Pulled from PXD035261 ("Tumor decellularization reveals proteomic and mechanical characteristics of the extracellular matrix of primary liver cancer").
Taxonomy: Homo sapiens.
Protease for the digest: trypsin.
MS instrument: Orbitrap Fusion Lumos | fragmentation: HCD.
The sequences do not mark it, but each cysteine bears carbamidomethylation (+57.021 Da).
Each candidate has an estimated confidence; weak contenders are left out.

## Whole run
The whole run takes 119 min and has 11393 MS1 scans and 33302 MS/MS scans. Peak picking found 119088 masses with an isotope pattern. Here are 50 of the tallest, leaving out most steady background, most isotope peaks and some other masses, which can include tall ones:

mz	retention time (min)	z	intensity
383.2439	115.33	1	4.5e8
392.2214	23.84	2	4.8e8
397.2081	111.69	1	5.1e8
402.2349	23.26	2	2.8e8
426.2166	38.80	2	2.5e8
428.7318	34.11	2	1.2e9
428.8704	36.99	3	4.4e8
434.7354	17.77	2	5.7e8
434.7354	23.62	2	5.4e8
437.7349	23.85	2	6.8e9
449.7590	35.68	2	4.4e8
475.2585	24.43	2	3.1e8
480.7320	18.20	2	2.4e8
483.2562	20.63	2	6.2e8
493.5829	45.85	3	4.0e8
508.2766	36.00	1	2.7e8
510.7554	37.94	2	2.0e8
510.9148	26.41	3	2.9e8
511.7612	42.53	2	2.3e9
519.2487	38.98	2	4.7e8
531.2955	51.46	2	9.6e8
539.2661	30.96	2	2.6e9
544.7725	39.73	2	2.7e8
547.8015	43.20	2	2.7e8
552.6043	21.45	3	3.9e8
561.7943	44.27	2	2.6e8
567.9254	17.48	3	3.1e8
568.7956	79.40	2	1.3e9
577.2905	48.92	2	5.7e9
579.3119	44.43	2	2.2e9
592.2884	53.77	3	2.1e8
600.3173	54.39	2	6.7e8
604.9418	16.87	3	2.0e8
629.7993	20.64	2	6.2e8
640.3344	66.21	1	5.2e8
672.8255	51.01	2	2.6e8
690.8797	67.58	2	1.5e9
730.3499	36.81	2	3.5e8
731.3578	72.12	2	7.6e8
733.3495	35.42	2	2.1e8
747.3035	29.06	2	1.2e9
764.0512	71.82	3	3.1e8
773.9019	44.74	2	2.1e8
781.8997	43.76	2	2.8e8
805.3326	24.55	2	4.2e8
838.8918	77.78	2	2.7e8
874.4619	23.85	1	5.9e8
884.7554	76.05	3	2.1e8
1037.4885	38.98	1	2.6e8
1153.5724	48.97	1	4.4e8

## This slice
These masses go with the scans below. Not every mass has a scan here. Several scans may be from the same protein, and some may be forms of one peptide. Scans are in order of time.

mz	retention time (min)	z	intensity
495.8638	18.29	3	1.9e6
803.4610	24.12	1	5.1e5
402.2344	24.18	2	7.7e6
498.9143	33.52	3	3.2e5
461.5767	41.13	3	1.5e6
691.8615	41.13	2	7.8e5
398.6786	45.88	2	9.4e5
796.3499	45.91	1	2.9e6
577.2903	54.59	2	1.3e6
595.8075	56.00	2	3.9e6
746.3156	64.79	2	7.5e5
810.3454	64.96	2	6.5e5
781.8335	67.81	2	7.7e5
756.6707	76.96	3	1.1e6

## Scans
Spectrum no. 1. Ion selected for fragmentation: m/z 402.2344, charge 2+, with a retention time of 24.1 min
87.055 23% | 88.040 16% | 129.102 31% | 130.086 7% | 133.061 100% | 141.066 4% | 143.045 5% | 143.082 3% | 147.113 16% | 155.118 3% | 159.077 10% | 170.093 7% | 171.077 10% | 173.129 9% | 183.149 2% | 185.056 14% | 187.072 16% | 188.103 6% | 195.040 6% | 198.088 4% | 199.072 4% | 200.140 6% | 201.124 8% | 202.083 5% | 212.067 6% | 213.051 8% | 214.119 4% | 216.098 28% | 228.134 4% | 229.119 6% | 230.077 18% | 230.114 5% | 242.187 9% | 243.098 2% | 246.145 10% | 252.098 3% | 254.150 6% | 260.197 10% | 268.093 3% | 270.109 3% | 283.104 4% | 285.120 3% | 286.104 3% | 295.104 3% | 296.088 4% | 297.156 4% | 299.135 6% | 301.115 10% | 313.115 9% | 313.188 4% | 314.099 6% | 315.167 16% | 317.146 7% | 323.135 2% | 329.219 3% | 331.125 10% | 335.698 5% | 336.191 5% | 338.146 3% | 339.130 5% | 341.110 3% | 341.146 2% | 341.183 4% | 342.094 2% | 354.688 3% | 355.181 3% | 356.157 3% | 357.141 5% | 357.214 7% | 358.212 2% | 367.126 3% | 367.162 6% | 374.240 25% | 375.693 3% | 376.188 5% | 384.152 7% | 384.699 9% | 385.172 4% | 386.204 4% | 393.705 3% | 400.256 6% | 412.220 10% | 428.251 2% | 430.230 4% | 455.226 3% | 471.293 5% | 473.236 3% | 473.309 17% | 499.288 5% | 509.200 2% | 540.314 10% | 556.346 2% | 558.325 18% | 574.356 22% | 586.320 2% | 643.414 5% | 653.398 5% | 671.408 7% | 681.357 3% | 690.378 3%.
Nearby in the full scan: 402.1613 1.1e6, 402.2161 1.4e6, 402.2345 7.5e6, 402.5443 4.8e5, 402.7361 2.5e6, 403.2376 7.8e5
Proposed peptides:
1) LKSAASLN | 0.99
Peak labels: 133.061 [y1], 246.145 [y2], 690.378 [y7], 242.187 [b2], 329.219 [b3], 400.256 [b4], 471.293 [b5], 558.325 [b6], 671.408 [b7], 228.134 [y2-H2O], 229.119 [y2-NH3], 315.167 [y3-H2O], 386.204 [y4-H2O], 540.314 [b6-H2O], 653.398 [b7-H2O], 643.414 [a7], 230.114 [int SAA], 317.146 [int SAAS], 358.212 [int KSAA], 87.055 [immonium N]

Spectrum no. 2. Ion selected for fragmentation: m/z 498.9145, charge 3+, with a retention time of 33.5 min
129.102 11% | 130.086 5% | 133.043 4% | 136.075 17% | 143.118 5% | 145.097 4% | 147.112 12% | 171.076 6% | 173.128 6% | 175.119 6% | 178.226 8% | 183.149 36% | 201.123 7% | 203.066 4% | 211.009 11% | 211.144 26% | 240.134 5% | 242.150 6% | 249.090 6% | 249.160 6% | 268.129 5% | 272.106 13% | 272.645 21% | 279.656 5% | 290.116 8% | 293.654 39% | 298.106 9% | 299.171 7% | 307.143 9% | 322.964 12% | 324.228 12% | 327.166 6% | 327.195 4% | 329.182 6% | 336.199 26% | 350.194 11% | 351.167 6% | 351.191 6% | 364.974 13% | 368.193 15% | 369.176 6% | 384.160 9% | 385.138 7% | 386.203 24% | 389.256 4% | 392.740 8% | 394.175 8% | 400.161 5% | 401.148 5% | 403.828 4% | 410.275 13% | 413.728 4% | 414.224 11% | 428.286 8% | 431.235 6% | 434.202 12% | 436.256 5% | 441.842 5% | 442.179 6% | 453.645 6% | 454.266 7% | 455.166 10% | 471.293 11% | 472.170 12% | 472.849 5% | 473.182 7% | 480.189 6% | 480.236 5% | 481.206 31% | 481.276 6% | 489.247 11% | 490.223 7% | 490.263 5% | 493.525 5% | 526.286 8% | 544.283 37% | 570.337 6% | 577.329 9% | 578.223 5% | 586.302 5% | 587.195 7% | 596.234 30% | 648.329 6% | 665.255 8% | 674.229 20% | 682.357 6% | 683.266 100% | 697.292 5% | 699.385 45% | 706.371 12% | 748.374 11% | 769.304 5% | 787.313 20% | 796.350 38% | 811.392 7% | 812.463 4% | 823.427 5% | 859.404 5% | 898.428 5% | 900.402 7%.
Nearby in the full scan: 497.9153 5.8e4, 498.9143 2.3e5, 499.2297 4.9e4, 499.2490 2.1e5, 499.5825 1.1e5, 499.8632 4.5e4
Proposed peptides:
1) CLKAP[+15.9949]ILSDSSCK | 0.25
2) anything else | 0.75
Peak labels: 147.112 [y1], 307.143 [y2], 394.175 [y3], 481.206 [y4], 596.234 [y5], 683.266 [y6], 796.350 [y7], 586.302 [b5], 293.654 [b5^2], 699.385 [b6], 350.194 [b6^2], 812.463 [b7], 129.102 [y1-H2O], 130.086 [y1-NH3], 290.116 [y2-NH3], 578.223 [y5-H2O], 665.255 [y6-H2O], 682.357 [b6-NH3], 133.043 [a1]

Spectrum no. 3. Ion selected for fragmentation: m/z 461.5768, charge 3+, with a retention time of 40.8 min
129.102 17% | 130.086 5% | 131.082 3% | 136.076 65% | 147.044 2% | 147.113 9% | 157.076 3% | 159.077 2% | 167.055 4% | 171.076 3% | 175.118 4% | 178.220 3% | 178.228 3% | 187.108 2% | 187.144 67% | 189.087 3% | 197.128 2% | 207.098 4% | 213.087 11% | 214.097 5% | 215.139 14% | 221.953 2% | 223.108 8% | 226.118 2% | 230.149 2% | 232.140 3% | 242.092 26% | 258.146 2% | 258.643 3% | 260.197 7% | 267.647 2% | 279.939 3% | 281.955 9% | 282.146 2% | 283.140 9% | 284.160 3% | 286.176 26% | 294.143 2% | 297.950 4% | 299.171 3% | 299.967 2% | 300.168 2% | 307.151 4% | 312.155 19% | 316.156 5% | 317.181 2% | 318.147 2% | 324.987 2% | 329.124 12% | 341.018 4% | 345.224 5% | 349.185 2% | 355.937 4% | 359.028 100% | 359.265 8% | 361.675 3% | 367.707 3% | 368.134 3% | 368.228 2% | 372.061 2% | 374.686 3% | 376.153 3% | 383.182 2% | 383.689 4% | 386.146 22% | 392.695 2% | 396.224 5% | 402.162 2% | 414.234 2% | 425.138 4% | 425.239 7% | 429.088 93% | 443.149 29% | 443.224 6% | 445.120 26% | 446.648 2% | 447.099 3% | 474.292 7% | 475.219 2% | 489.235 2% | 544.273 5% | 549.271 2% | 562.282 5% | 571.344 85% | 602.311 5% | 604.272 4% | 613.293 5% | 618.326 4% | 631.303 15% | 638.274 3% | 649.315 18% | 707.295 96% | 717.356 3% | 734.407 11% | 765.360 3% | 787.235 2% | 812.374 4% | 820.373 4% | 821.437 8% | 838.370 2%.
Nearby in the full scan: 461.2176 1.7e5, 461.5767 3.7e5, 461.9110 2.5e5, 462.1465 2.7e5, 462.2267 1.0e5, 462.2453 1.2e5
Proposed peptides:
1) TKSSGTSYPDVLK | 0.99
Peak labels: 147.113 [y1], 260.197 [y2], 359.265 [y3], 474.292 [y4], 571.344 [y5], 286.176 [y5^2], 734.407 [y6], 367.707 [y6^2], 821.437 [y7], 230.149 [b2], 317.181 [b3], 562.282 [b6], 649.315 [b7], 812.374 [b8], 129.102 [y1-H2O], 130.086 [y1-NH3], 299.171 [b3-H2O], 443.224 [b5-H2O], 544.273 [b6-H2O], 631.303 [b7-H2O], 316.156 [b7-H2O^2], 312.155 [int PDV], 376.153 [int YPD], 425.239 [int PDVL], 475.219 [int YPDV], 136.076 [immonium Y]

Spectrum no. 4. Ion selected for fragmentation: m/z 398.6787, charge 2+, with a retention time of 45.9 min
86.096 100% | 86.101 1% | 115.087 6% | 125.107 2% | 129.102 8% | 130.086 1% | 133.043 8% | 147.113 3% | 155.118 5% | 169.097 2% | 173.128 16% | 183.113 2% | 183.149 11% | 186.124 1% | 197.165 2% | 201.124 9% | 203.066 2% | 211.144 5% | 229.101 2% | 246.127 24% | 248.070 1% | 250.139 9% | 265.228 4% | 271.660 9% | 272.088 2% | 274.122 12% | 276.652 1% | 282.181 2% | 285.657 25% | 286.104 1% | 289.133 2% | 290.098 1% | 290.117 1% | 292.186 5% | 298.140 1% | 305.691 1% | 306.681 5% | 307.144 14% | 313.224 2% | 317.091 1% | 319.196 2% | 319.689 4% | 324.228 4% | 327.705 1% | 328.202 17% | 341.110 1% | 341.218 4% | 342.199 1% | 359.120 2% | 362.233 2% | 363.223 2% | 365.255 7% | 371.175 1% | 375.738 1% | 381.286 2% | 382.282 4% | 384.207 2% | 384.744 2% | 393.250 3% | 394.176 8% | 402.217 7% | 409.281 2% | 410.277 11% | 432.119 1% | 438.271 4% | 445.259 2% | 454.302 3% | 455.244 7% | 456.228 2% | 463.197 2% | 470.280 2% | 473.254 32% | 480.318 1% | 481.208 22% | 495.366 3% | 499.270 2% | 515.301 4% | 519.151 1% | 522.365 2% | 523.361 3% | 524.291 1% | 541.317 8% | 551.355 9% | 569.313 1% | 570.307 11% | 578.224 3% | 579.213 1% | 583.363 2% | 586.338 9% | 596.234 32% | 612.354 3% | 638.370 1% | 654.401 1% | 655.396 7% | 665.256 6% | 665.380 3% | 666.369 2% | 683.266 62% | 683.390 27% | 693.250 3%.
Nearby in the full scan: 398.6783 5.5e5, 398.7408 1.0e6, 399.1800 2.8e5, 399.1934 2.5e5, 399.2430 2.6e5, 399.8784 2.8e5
Proposed peptides:
1) LSDSSCK | 0.99
Peak labels: 147.113 [y1], 307.144 [y2], 394.176 [y3], 481.208 [y4], 596.234 [y5], 683.266 [y6], 201.124 [b2], 129.102 [y1-H2O], 130.086 [y1-NH3], 289.133 [y2-H2O], 290.117 [y2-NH3], 463.197 [y4-H2O], 578.224 [y5-H2O], 579.213 [y5-NH3], 665.256 [y6-H2O], 183.113 [b2-H2O], 298.140 [b3-H2O], 173.128 [a2], 203.066 [int SD], 248.070 [int SC], 272.088 [int SDS-H2O], 290.098 [int SDS], 86.096 [immonium L/I], 133.043 [immonium C(cam)]

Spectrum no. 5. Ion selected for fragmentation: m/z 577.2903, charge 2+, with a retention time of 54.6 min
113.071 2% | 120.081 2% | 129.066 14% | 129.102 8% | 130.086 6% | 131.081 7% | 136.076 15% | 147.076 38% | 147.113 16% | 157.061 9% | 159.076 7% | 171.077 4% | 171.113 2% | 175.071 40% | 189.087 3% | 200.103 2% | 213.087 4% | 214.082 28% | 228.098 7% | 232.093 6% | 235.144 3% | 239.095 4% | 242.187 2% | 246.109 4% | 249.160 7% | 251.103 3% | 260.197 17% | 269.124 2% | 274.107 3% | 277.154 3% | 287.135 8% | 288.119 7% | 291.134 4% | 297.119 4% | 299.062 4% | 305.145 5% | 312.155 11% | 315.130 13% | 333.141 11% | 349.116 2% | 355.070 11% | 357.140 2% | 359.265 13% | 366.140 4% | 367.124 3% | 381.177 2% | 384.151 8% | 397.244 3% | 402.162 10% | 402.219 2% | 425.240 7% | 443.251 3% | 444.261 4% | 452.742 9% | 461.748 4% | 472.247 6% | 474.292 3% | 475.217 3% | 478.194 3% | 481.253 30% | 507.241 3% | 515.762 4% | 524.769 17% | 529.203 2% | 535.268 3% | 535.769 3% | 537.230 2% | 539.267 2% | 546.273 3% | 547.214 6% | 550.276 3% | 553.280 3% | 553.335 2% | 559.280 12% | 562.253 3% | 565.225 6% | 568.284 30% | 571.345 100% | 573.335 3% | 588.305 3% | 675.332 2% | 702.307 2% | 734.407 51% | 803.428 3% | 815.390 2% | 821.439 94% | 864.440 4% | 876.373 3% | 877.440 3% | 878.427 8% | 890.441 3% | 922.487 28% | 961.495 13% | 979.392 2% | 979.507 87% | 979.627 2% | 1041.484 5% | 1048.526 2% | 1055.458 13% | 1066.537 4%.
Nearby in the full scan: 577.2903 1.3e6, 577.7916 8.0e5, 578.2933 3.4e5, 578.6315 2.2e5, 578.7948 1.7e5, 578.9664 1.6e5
Compared with scan 3, this peptide measures about 229.14 Da lighter. Recurring here: that scan's y1, y2, y3, y4, y5, y6 and y7. Moved by the same mass: that scan's b6 to 333.141 (b4 here).
Proposed peptides:
1) SSGTSYPDVLK | 0.99
Peak labels: 147.113 [y1], 260.197 [y2], 359.265 [y3], 474.292 [y4], 571.345 [y5], 734.407 [y6], 821.439 [y7], 922.487 [y8], 461.748 [y8^2], 979.507 [y9], 1066.537 [y10], 175.071 [b2], 232.093 [b3], 333.141 [b4], 129.102 [y1-H2O], 130.086 [y1-NH3], 242.187 [y2-H2O], 553.335 [y5-H2O], 803.428 [y7-H2O], 402.219 [y7-H2O^2], 452.742 [y8-H2O^2], 961.495 [y9-H2O], 481.253 [y9-H2O^2], 1048.526 [y10-H2O], 524.769 [y10-H2O^2], 157.061 [b2-H2O], 214.082 [b3-H2O], 315.130 [b4-H2O], 402.162 [b5-H2O], 565.225 [b6-H2O], 876.373 [b9-H2O], 147.076 [a2], 305.145 [a4], 568.284 [precursor-H2O^2], 131.081 [int GT-CO], 159.076 [int GT], 171.077 [int TS-H2O], 189.087 [int TS], 213.087 [int PD], 228.098 [int SGT-H2O], 246.109 [int SGT], 251.103 [int SY], 312.155 [int PDV], 425.240 [int PDVL], 475.217 [int YPDV], 136.076 [immonium Y]

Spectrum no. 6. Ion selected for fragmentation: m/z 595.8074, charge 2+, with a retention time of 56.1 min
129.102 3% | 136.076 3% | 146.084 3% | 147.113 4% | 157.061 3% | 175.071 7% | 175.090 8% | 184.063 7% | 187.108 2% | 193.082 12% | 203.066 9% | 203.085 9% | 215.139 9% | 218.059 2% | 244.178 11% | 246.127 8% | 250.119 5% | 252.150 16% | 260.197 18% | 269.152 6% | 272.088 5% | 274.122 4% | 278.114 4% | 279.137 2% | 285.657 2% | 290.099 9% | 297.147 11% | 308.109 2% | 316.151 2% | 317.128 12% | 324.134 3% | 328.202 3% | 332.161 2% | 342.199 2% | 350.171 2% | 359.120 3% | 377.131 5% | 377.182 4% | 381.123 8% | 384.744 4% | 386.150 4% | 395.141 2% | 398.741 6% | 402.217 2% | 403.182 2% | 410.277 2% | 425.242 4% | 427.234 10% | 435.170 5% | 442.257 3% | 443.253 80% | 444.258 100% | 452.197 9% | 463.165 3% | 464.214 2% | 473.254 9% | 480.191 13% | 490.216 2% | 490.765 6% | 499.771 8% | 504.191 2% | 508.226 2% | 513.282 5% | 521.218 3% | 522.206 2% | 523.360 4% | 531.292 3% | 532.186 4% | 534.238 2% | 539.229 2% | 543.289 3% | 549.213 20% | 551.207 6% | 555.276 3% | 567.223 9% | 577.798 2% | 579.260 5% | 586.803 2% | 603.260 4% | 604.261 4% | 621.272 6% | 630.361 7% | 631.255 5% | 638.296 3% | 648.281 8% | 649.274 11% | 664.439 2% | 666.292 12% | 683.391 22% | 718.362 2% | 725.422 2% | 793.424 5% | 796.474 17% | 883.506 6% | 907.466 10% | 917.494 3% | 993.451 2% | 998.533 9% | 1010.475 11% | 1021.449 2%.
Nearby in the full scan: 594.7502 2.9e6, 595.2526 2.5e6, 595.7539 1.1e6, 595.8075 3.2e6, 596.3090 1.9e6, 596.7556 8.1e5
Proposed peptides:
1) CLKAPILSDSS | 0.99
Peak labels: 193.082 [y2], 308.109 [y3], 395.141 [y4], 508.226 [y5], 718.362 [y7], 917.494 [y9], 274.122 [b2], 402.217 [b3], 473.254 [b4], 285.657 [b5^2], 683.391 [b6], 342.199 [b6^2], 796.474 [b7], 398.741 [b7^2], 883.506 [b8], 442.257 [b8^2], 998.533 [b9], 499.771 [b9^2], 543.289 [b10^2], 175.071 [y2-H2O], 290.099 [y3-H2O], 377.131 [y4-H2O], 490.216 [y5-H2O], 490.765 [b9-H2O^2], 246.127 [a2], 586.803 [precursor-H2O^2], 316.151 [int LSD], 403.182 [int LSDS], 410.277 [int LKAP]

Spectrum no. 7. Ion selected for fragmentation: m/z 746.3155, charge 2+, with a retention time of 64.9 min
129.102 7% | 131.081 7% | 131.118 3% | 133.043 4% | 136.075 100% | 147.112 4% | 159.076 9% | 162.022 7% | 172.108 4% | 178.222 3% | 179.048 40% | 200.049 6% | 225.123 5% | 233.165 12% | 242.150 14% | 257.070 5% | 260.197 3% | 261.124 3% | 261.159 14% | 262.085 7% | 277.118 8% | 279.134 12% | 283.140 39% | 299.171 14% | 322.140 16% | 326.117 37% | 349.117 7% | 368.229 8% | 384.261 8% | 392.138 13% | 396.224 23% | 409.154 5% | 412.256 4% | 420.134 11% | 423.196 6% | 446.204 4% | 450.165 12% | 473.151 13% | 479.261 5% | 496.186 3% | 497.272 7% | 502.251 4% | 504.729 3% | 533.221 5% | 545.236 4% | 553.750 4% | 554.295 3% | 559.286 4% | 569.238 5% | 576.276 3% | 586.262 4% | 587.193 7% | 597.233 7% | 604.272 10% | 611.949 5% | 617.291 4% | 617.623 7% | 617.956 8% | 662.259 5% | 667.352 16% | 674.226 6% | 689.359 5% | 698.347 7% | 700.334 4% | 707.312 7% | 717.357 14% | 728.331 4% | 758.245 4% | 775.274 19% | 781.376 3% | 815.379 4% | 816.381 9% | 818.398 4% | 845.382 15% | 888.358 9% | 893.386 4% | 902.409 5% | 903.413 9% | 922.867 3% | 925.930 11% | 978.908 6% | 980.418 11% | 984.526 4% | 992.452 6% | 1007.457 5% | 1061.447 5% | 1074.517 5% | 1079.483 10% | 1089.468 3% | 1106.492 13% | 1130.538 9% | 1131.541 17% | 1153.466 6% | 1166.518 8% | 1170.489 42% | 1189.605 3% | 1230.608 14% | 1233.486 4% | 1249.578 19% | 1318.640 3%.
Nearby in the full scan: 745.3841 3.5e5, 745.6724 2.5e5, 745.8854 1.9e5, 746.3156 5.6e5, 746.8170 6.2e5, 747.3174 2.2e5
Proposed peptides:
1) SAYPGQITSNM[+15.9949]FC | 0.99
Peak labels: 179.048 [y1], 326.117 [y2], 473.151 [y3], 587.193 [y4], 674.226 [y5], 775.274 [y6], 888.358 [y7], 1170.489 [y10], 159.076 [b2], 322.140 [b3], 604.272 [b6], 717.357 [b7], 818.398 [b8], 1166.518 [b11], 409.154 [y3-CH4SO], 758.245 [y6-NH3], 1106.492 [y10-CH4SO], 1153.466 [y10-NH3], 586.262 [b6-H2O], 700.334 [b7-NH3], 1249.578 [b12-CH4SO], 131.081 [a2], 576.276 [a6], 689.359 [a7], 283.140 [int PGQ], 299.171 [int GQI], 349.117 [int SNM[+15.9949]], 396.224 [int PGQI], 446.204 [int YPGQ], 450.165 [int TSNM[+15.9949]], 496.186 [int SNM[+15.9949]F], 497.272 [int PGQIT], 133.043 [immonium C(cam)], 136.075 [immonium Y]

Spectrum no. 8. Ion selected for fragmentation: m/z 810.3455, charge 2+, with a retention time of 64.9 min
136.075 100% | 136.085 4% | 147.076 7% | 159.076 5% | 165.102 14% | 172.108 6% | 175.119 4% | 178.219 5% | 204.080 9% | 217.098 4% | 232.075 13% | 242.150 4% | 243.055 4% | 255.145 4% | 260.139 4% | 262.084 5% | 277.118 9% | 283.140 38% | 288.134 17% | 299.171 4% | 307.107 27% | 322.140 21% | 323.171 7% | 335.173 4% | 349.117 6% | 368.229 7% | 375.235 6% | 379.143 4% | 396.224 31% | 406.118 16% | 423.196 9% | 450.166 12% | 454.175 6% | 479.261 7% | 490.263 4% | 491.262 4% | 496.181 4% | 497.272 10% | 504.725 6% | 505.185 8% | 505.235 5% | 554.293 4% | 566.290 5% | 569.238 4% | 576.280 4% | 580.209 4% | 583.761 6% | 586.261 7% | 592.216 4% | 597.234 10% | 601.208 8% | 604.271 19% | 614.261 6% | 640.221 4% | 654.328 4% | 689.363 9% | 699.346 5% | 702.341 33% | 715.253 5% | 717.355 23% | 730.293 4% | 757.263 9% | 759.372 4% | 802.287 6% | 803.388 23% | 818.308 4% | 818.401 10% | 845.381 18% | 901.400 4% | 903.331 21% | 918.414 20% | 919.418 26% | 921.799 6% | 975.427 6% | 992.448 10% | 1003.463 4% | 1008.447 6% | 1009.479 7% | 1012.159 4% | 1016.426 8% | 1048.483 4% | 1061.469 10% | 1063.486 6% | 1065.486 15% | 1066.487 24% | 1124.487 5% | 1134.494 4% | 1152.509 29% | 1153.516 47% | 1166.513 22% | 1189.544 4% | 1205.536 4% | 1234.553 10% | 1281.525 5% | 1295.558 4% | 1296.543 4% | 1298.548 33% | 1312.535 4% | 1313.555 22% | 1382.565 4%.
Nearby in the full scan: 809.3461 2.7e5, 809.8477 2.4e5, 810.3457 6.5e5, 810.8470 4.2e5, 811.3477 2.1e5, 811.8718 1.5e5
Relative to scan 7, the neutral mass is about 128.06 Da heavier. Recurring here: that scan's b2, b3, b6, b7, b8 and b11. Moved by the same mass: that scan's y1 to 307.107 (y3 here), y2 to 454.175 (y4 here), y3 to 601.208 (y5 here), y4 to 715.253 (y6 here), y5 to 802.287 (y7 here).
Proposed peptides:
1) SAYPGQITSNM[+15.9949]FCAG | 0.99
Peak labels: 147.076 [y2], 307.107 [y3], 454.175 [y4], 601.208 [y5], 715.253 [y6], 802.287 [y7], 903.331 [y8], 1298.548 [y12], 159.076 [b2], 322.140 [b3], 604.271 [b6], 717.355 [b7], 818.401 [b8], 1166.513 [b11], 1234.553 [y12-CH4SO], 1281.525 [y12-NH3], 586.261 [b6-H2O], 699.346 [b7-H2O], 1296.543 [b12-NH3], 576.280 [a6], 689.363 [a7], 283.140 [int PGQ], 299.171 [int GQI], 349.117 [int SNM[+15.9949]], 379.143 [int FCA], 396.224 [int PGQI], 450.166 [int TSNM[+15.9949]], 496.181 [int SNM[+15.9949]F], 497.272 [int PGQIT], 136.075 [immonium Y]

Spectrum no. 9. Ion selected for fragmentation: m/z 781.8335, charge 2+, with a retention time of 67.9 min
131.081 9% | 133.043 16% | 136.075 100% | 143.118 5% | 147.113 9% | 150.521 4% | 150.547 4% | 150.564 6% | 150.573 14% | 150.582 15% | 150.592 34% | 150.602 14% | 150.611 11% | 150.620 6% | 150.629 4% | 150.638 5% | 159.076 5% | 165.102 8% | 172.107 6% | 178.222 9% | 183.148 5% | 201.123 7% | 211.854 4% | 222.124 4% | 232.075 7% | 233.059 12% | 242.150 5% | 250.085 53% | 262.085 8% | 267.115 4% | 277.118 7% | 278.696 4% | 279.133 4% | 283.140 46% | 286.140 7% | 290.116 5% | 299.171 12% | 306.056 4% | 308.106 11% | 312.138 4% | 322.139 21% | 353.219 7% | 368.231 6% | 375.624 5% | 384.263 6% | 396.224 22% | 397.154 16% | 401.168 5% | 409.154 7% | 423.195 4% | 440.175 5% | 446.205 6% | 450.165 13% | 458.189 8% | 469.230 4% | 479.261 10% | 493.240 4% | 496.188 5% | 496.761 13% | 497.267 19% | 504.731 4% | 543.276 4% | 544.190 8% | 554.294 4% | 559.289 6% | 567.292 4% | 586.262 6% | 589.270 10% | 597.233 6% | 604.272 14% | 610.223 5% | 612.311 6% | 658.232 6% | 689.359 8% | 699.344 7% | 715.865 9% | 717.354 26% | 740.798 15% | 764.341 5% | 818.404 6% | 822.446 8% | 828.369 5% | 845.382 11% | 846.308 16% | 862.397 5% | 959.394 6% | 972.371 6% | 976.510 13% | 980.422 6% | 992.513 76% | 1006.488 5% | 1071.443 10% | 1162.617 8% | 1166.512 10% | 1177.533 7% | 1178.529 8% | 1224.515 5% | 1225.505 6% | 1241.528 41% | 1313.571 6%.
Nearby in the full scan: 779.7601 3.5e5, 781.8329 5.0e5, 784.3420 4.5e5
Compared with scan 8, this peptide measures about 57.02 Da lighter. Recurring here: scan 8's b2, b3, b6, b7, b8 and b11. Shifted by that mass: scan 8's y3 to 250.085 (y2 here), y4 to 397.154 (y3 here), y5 to 544.190 (y4 here), y6 to 658.232 (y5 here), y8 to 846.308 (y7 here).
Proposed peptides:
1) SAYPGQITSNM[+15.9949]FCA | 0.99
Peak labels: 250.085 [y2], 397.154 [y3], 544.190 [y4], 658.232 [y5], 846.308 [y7], 959.394 [y8], 1241.528 [y11], 159.076 [b2], 322.139 [b3], 604.272 [b6], 717.354 [b7], 818.404 [b8], 1166.512 [b11], 1313.571 [b12], 232.075 [y2-H2O], 1177.533 [y11-CH4SO], 586.262 [b6-H2O], 699.344 [b7-H2O], 131.081 [a2], 689.359 [a7], 283.140 [int PGQ], 299.171 [int GQI], 396.224 [int PGQI], 409.154 [int NM[+15.9949]F], 446.205 [int YPGQ], 450.165 [int TSNM[+15.9949]], 496.188 [int SNM[+15.9949]F], 133.043 [immonium C(cam)], 136.075 [immonium Y], 1178.529 [y11-CH4SO M+1]

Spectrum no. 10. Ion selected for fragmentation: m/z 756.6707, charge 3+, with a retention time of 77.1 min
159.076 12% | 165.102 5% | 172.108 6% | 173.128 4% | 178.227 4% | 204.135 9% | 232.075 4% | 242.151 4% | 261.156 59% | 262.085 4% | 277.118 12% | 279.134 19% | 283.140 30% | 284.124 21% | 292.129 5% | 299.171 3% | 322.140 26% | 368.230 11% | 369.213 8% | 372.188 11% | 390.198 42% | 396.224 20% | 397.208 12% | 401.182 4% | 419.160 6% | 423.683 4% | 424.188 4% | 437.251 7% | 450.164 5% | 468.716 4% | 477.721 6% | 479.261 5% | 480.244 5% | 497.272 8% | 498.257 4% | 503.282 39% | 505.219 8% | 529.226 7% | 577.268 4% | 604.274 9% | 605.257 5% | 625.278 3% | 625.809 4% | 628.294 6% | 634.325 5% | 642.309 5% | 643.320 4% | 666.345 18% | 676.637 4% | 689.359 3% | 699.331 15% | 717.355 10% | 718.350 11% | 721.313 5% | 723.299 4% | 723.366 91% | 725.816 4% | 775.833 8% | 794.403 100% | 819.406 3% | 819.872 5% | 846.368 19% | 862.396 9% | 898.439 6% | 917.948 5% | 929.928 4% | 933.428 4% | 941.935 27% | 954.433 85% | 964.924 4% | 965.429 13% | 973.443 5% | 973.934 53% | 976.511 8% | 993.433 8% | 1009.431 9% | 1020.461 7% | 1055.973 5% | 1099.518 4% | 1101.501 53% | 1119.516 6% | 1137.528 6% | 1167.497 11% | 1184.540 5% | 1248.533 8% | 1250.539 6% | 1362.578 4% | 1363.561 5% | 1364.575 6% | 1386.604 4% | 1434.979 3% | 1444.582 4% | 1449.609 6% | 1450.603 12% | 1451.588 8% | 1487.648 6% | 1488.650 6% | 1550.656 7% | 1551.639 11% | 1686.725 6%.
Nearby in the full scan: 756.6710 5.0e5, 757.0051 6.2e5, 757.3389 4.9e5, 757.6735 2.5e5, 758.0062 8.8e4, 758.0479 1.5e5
Compared with scan 8, this peptide measures about 648.31 Da heavier. Shared peaks include that scan's b2, b3, b6 and b7. Shifted by that mass: scan 8's y6 to 1363.561 (y12 here), y7 to 1450.603 (y13 here), y8 to 1551.639 (y14 here).
Proposed peptides:
1) SAYPGQITSN[+0.9840]M[+15.9949]FCAGYLEGGK | 0.65
2) SAYPGQ[+0.9840]ITSNM[+15.9949]FCAGYLEGGK | 0.25
Peak labels for the leading candidate: 204.135 [y2], 261.156 [y3], 390.198 [y4], 503.282 [y5], 666.345 [y6], 723.366 [y7], 794.403 [y8], 954.433 [y9], 477.721 [y9^2], 1101.501 [y10], 1248.533 [y11], 1363.561 [y12], 1450.603 [y13], 1551.639 [y14], 973.934 [y18^2], 159.076 [b2], 322.140 [b3], 604.274 [b6], 717.355 [b7], 1020.461 [b10], 1167.497 [b11], 372.188 [y4-H2O], 468.716 [y9-H2O^2], 1184.540 [y11-CH4SO], 1386.604 [y13-CH4SO], 1487.648 [y14-CH4SO], 941.935 [y18-CH4SO^2], 964.924 [y18-H2O^2], 965.429 [y18-NH3^2], 401.182 [b4-H2O], 689.359 [a7], 232.075 [int CA], 242.151 [int QI], 283.140 [int PGQ], 292.129 [int AGY], 299.171 [int GQI], 396.224 [int PGQI], 497.272 [int PGQIT], 1364.575 [y12 M+1], 1488.650 [y14-CH4SO M+1]

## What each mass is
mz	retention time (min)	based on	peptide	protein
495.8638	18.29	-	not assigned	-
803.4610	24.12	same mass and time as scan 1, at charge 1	LKSAASLN	PRSS1 of Bos taurus, a contaminant
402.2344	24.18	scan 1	LKSAASLN	PRSS1 of Bos taurus, a contaminant
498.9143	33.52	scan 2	CLKAP[+15.9949]ILSDSSCK (only a guess)	PRSS1 of Bos taurus, a contaminant, if the peptide is right
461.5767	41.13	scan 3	TKSSGTSYPDVLK	PRSS1 of Bos taurus, a contaminant
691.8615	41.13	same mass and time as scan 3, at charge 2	TKSSGTSYPDVLK	PRSS1 of Bos taurus, a contaminant
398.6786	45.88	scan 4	LSDSSCK	PRSS1 of Bos taurus, a contaminant
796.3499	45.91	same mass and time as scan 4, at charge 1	LSDSSCK	PRSS1 of Bos taurus, a contaminant
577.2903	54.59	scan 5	SSGTSYPDVLK	PRSS1 of Bos taurus, a contaminant
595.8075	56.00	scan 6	CLKAPILSDSS	PRSS1 of Bos taurus, a contaminant
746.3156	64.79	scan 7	SAYPGQITSNM[+15.9949]FC	PRSS1 of Bos taurus, a contaminant
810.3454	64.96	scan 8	SAYPGQITSNM[+15.9949]FCAG	PRSS1 of Bos taurus, a contaminant
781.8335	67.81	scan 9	SAYPGQITSNM[+15.9949]FCA	PRSS1 of Bos taurus, a contaminant
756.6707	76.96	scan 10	SAYPGQITSN[+0.9840]M[+15.9949]FCAGYLEGGK (site uncertain)	PRSS1 of Bos taurus, a contaminant

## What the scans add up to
- Scans 1, 3, 4, 5, 6, 7, 8, 9 and 10: 9 peptides of Serine protease 1 (PRSS1, P00760, Bos taurus), a common contaminant. These scans cover residues 113-120 and 147-193 of its 246 residues. Scan 2 may belong here too.